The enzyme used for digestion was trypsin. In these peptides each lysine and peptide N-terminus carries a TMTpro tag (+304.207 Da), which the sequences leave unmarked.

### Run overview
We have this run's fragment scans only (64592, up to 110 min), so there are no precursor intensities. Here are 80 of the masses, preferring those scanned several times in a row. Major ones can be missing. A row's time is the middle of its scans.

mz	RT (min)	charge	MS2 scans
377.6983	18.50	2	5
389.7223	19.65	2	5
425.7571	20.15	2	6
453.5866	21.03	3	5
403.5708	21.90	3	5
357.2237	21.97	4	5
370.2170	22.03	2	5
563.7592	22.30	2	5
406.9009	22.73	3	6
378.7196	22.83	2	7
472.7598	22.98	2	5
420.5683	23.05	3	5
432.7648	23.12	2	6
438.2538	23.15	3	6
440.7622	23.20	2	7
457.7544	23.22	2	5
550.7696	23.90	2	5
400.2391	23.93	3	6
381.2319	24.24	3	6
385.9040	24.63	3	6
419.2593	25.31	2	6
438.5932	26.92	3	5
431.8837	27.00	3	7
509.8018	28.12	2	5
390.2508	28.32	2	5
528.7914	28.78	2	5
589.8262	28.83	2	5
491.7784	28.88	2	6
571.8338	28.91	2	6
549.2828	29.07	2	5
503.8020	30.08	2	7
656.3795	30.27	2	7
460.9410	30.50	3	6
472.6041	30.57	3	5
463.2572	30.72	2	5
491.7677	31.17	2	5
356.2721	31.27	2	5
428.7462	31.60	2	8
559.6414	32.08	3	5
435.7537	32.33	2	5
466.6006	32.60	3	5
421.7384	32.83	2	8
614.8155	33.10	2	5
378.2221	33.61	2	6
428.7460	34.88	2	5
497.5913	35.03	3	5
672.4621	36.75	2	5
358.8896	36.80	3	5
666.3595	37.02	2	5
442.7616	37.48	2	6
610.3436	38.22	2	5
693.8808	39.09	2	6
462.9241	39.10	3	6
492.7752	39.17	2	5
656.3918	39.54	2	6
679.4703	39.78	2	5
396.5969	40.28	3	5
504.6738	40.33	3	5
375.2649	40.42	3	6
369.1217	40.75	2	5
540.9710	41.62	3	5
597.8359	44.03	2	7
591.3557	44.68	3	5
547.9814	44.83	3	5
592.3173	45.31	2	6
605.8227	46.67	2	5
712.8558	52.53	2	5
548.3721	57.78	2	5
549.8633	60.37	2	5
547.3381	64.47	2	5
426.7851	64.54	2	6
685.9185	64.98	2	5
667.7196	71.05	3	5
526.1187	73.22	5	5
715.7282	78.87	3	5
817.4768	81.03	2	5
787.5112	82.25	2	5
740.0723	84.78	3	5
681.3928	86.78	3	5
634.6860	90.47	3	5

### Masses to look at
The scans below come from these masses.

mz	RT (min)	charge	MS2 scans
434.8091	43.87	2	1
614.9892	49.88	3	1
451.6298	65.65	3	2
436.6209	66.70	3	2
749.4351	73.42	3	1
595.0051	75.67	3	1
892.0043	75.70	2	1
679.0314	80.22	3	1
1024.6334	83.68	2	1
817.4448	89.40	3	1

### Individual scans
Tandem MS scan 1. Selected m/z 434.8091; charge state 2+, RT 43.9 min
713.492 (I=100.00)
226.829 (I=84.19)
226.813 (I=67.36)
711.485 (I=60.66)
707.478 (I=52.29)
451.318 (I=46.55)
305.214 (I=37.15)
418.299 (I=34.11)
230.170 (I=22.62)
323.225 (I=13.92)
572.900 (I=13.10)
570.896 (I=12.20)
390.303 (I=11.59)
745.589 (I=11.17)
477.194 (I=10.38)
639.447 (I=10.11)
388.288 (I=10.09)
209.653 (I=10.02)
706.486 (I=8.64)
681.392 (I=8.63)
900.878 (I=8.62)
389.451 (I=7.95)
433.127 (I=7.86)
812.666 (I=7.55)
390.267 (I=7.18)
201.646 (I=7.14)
Annotated peaks: no ion series assigned
Leading candidate: unassigned

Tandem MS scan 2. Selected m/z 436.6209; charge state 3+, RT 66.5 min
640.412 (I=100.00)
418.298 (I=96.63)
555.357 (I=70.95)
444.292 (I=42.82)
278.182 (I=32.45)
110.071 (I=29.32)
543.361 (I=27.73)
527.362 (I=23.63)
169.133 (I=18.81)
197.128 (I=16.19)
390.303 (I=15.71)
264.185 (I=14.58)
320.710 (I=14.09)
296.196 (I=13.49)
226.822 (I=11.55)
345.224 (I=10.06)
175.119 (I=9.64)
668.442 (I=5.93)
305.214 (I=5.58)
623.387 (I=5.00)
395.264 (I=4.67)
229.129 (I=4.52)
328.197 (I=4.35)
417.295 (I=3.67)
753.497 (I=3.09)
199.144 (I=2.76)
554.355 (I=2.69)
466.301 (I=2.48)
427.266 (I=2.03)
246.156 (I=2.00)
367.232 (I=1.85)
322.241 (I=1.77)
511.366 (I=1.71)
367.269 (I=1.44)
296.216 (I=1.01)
Annotated peaks:
ion	m/z
y1 +R	175.119
y2 +A	246.156
y3 +V	345.224
y4 +V	444.292
y5 +V	543.361
y6 +P	640.412
y6++	320.710
y7 +I	753.497
b1 +L	418.298
b2 +H	555.357
b2++	278.182
b3 +I	668.442
y2-NH3	229.129
y3-NH3	328.197
y4-NH3	427.266
y6-NH3	623.387
a1	390.303
a2	527.362
int(PV-CO)	169.133
int(PV)	197.128
int(VV)	199.144
int(PVV)	296.196
int(PVVV)	395.264
int(PVVVA)	466.301
imm H	110.071
intact tag	305.214
Leading candidate: LHIPVVVAR
Match confidence: 0.99

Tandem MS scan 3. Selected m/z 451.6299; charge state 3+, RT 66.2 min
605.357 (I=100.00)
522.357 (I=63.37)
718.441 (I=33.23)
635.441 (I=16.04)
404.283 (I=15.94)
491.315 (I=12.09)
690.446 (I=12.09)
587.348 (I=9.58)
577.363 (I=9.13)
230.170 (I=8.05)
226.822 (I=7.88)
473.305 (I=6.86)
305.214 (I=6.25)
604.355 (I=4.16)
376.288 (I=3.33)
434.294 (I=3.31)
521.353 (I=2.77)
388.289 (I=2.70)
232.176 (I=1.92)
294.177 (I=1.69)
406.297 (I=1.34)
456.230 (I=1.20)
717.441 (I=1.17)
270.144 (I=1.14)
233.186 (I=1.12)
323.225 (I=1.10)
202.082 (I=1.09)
Annotated peaks:
ion	m/z
y2 +AK	522.357
y3 +L	635.441
b1 +V	404.283
b2 +S	491.315
b3 +N	605.357
b4 +I	718.441
y1-NH3	434.294
b2-H2O	473.305
b3-H2O	587.348
a1	376.288
a3	577.363
a4	690.446
int(SN)	202.082
intact tag	305.214
Leading candidate: VSNILAK
Match confidence: 0.98

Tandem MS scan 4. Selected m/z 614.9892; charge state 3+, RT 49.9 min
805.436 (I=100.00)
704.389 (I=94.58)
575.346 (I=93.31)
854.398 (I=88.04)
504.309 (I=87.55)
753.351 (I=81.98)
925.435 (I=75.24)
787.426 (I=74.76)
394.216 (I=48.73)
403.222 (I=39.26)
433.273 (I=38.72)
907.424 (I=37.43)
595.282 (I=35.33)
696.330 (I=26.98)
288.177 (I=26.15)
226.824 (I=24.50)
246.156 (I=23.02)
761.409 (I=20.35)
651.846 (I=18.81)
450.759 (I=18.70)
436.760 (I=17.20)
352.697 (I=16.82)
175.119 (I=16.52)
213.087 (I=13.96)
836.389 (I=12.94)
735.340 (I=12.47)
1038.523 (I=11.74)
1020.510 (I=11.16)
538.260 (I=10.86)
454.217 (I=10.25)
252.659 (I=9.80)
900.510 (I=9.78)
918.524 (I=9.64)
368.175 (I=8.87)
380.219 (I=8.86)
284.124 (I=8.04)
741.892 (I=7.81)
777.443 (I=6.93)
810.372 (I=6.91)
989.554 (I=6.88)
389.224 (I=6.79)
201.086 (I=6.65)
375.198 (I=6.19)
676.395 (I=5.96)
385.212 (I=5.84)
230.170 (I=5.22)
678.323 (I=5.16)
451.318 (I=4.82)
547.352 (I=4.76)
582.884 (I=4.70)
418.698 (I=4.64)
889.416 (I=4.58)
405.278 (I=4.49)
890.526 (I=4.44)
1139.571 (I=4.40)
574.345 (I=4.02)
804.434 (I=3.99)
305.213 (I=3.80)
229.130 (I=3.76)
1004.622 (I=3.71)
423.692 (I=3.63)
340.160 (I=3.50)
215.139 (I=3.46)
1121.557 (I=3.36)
Annotated peaks:
ion	m/z
y1 +R	175.119
y2 +A	246.156
y3 +E	375.198
y4 +Y	538.260
y5 +G	595.282
y6 +T	696.330
y7 +G	753.351
y8 +T	854.398
y9 +A	925.435
y10 +L	1038.523
y11 +T	1139.571
b1 +Q	433.273
b2 +A	504.309
b3 +A	575.346
b4 +E	704.389
b5 +T	805.436
b6 +L	918.524
b7 +A	989.554
y2-NH3	229.130
y6-H2O	678.323
y7-H2O	735.340
y7-H2O++	368.175
y8-H2O	836.389
y8-H2O++	418.698
y9-H2O	907.424
y9-H2O++	454.217
y10-H2O	1020.510
y11-H2O	1121.557
b5-H2O	787.426
b6-H2O	900.510
a1	405.278
a3	547.352
a4	676.395
a5	777.443
a6	890.526
int(AE)	201.086
int(TL)	215.139
intact tag	305.213
Leading candidate: QAAETLATGTGYEAR
Match confidence: 0.99

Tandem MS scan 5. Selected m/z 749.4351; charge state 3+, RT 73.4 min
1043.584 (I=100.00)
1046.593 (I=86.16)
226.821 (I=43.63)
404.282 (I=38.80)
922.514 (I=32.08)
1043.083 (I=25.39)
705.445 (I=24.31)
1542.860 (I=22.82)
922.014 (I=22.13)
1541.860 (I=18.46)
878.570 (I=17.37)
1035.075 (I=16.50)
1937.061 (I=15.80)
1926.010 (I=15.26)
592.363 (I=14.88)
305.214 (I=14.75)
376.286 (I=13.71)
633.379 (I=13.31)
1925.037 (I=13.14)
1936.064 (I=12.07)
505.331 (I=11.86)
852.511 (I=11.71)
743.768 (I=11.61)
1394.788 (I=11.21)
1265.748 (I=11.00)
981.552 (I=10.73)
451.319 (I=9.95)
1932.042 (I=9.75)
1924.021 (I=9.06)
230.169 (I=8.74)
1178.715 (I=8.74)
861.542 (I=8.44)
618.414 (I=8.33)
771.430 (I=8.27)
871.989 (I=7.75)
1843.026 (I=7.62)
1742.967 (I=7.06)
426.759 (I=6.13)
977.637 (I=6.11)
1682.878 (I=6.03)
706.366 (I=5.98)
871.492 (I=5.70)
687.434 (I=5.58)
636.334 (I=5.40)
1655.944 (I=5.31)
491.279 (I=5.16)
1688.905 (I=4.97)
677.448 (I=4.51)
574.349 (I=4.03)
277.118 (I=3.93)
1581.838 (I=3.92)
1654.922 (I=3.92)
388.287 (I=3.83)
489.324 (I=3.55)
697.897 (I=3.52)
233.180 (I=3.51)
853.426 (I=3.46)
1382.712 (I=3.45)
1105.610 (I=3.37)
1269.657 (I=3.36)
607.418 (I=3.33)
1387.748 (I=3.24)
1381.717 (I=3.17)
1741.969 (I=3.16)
Annotated peaks:
ion	m/z
y2 +KR	607.418
y5 +GTL	878.570
y6 +V	977.637
y6++	489.324
y8 +SN	1178.715
y9 +S	1265.748
y9++	633.379
y10 +E	1394.788
y10++	697.897
y11 +F	1541.860
y11++	771.430
y12 +I	1654.922
y13 +S	1741.969
y13++	871.492
y14 +T	1843.026
y14++	922.014
b1 +V	404.282
b2 +T	505.331
b3 +S	592.363
b4 +I	705.445
b5 +F	852.511
b6 +E	981.552
b9 +SSN	1269.657
y5-NH3	861.542
b3-H2O	574.349
b4-H2O	687.434
a1	376.286
a4	677.448
parent-NH3+++	743.768
intact tag	305.214
y13++ M+1	871.989
y14++ M+1	922.514
y11 M+1	1542.860
Leading candidate: VTSIFESSNVGTLKR
Match confidence: 0.99

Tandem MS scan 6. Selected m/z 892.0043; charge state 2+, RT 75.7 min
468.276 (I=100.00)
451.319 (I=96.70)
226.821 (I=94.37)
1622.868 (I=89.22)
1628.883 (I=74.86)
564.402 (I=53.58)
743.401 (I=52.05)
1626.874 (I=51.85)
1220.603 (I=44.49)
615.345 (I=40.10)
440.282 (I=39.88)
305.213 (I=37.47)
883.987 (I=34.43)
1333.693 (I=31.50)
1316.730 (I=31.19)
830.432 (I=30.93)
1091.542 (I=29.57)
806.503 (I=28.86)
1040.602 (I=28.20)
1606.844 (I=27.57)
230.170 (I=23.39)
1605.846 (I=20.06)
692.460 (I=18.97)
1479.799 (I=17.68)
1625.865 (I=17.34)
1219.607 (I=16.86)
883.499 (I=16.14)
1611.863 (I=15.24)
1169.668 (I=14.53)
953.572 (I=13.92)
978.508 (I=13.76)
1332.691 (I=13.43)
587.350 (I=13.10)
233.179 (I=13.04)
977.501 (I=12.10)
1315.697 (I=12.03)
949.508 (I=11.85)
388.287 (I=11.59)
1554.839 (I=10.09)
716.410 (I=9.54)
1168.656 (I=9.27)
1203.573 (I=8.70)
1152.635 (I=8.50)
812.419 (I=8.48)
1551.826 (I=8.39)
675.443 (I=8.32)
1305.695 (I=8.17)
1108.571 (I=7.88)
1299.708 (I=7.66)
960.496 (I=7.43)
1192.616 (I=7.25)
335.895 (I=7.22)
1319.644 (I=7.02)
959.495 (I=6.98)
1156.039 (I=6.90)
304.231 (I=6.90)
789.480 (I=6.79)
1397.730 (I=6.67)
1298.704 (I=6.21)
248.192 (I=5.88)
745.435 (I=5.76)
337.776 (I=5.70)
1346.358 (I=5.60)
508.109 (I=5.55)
Annotated peaks:
ion	m/z
y1 +K	451.319
y2 +L	564.402
y3 +Q	692.460
y4 +N	806.503
y5 +F	953.572
y6 +S	1040.602
y7 +Q	1168.656
b1 +Y	468.276
b2 +F	615.345
b3 +Q	743.401
b4 +S	830.432
b5 +F	977.501
b6 +N	1091.542
b7 +Q	1219.607
b8 +L	1332.691
y4-NH3	789.480
y8-NH3	1298.704
b4-H2O	812.419
b5-H2O	959.495
a1	440.282
a2	587.350
a5	949.508
intact tag	305.213
b5-H2O M+1	960.496
b5 M+1	978.508
y8-NH3 M+1	1299.708
Leading candidate: YFQSFNQLK
Match confidence: 0.99

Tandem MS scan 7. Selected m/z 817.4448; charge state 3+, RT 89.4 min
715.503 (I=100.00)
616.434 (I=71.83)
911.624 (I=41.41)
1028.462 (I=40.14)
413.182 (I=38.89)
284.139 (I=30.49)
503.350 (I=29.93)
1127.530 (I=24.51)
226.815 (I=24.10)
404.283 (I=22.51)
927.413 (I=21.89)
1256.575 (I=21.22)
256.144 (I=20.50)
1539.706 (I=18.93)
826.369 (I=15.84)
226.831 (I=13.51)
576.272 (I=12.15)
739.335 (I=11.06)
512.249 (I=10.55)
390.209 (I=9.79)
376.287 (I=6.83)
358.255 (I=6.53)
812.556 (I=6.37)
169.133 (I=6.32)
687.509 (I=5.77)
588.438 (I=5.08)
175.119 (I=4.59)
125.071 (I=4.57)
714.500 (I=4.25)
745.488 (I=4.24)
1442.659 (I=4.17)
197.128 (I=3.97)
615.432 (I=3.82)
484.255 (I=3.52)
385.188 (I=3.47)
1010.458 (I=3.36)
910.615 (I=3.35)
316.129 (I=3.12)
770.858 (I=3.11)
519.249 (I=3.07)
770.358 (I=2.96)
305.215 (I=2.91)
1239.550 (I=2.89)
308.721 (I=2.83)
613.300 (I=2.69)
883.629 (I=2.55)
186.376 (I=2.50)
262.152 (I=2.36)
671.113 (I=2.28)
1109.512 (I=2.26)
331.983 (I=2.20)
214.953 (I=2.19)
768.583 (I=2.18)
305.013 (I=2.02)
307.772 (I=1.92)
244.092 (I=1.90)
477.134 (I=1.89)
Annotated peaks:
ion	m/z
y1 +R	175.119
y2 +S	262.152
y4 +GA	390.209
y5 +E	519.249
y6 +G	576.272
y7 +Y	739.335
y8 +S	826.369
y9 +T	927.413
y10 +T	1028.462
y11 +V	1127.530
y12 +E	1256.575
y13 +W	1442.659
y14 +P	1539.706
y14++	770.358
b1 +V	404.283
b2 +V	503.350
b3 +L	616.434
b4 +V	715.503
b5 +P	812.556
b6 +V	911.624
y10-H2O	1010.458
y11-H2O	1109.512
y12-NH3	1239.550
a1	376.287
a3	588.438
a4	687.509
a6	883.629
int(VP-CO)	169.133
int(VP)	197.128
int(GEG)	244.092
int(PW-CO)	256.144
int(PW)	284.139
int(WE)	316.129
int(PWE)	413.182
int(VPWE)	512.249
int(PWEVT)	613.300
intact tag	305.215
y14++ M+1	770.858
Leading candidate: VVLVPVPWEVTTSYGEGASR
Match confidence: 0.99

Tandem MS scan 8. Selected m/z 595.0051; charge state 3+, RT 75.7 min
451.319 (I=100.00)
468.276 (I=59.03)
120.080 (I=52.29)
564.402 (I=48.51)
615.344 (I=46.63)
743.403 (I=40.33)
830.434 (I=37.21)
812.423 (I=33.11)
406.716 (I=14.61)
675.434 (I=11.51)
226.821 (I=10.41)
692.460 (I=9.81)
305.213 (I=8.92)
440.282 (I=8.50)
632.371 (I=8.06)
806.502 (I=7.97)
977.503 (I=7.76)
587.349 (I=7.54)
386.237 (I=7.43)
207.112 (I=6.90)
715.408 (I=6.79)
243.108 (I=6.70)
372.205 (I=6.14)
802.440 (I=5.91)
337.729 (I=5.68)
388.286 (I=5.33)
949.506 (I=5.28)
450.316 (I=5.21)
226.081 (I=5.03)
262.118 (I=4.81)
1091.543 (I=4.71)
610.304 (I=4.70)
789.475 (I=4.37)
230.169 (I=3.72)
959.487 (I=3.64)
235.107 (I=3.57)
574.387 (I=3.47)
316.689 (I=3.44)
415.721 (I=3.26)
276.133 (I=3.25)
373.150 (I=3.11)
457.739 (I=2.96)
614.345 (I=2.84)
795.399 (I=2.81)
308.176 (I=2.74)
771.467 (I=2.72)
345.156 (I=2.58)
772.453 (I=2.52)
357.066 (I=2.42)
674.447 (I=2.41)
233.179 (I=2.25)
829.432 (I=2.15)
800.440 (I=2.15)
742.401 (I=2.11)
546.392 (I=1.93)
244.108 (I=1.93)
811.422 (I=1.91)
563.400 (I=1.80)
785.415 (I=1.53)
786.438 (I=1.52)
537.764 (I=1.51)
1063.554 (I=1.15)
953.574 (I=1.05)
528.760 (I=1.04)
The same neutral mass as scan 6, in a different charge state and at about the same time. The peaks in common include that scan's b4, b5, b6, y1, y2, y3, y4 and y5.
Annotated peaks:
ion	m/z
y1 +K	451.319
y2 +L	564.402
y3 +Q	692.460
y4 +N	806.502
y5 +F	953.574
b1 +Y	468.276
b2 +F	615.344
b3 +Q	743.403
b4 +S	830.434
b5 +F	977.503
b6 +N	1091.543
y2-H2O	546.392
y3-H2O	674.447
y3-NH3	675.434
y4-NH3	789.475
b4-H2O	812.423
b5-H2O	959.487
a1	440.282
a2	587.349
a3	715.408
a4	802.440
a5	949.506
a6	1063.554
int(SF-CO)	207.112
int(SF)	235.107
int(NQ)	243.108
int(FN)	262.118
int(FQ)	276.133
imm F	120.080
intact tag	305.213
Leading candidate: YFQSFNQLK
Match confidence: 0.99

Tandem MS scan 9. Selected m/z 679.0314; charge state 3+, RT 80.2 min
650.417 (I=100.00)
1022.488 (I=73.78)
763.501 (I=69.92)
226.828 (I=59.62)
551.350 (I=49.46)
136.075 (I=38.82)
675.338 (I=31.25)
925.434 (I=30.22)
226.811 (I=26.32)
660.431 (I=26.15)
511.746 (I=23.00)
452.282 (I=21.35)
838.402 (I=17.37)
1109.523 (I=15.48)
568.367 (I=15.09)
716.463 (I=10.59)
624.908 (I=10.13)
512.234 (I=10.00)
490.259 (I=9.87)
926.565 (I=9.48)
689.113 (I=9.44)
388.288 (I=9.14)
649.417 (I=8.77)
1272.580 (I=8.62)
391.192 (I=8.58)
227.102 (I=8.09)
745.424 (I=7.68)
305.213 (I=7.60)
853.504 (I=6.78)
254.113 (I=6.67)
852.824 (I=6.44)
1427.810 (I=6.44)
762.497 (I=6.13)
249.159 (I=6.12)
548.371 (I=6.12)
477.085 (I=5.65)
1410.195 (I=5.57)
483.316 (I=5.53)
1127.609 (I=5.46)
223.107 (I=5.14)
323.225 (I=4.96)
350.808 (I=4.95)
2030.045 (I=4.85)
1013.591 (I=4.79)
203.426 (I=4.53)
Annotated peaks:
ion	m/z
y3 +SER	391.192
y4 +V	490.259
y6 +GQ	675.338
y7 +Y	838.402
y8 +S	925.434
y9 +P	1022.488
y9++	511.746
y10 +S	1109.523
y11 +Y	1272.580
b1 +F	452.282
b2 +V	551.350
b3 +V	650.417
b4 +L	763.501
b5 +Y	926.565
b6 +S	1013.591
imm Y	136.075
intact tag	305.213
Leading candidate: FVVLYSPSYGQVSER
Match confidence: 0.99

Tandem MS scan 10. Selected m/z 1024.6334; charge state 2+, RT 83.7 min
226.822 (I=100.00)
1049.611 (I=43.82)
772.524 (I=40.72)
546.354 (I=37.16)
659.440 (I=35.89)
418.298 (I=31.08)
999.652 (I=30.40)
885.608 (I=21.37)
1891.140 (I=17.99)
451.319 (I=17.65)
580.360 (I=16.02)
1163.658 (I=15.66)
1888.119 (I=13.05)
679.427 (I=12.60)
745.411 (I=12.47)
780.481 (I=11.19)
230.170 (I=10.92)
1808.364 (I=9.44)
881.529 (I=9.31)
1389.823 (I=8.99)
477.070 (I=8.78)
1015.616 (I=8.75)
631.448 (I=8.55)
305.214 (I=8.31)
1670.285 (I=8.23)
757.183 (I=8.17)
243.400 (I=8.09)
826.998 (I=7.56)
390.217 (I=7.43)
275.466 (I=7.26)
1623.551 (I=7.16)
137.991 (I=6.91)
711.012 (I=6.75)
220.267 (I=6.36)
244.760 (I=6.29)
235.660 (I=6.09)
Annotated peaks:
ion	m/z
y1 +K	451.319
y2 +E	580.360
y3 +V	679.427
y4 +T	780.481
y5 +T	881.529
y7 +PA	1049.611
y8 +N	1163.658
y10 +II	1389.823
b1 +L	418.298
b2 +Q	546.354
b3 +I	659.440
b4 +I	772.524
b5 +I	885.608
b6 +N	999.652
a3	631.448
intact tag	305.214
Leading candidate: LQIIINPATTVEK
Match confidence: 0.99

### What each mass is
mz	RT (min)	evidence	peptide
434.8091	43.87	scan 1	unknown
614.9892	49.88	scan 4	QAAETLATGTGYEAR
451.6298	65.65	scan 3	VSNILAK
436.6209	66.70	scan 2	LHIPVVVAR
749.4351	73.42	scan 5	VTSIFESSNVGTLKR
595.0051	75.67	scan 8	YFQSFNQLK
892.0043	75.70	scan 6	YFQSFNQLK
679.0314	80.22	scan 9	FVVLYSPSYGQVSER
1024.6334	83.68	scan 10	LQIIINPATTVEK
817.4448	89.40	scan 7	VVLVPVPWEVTTSYGEGASR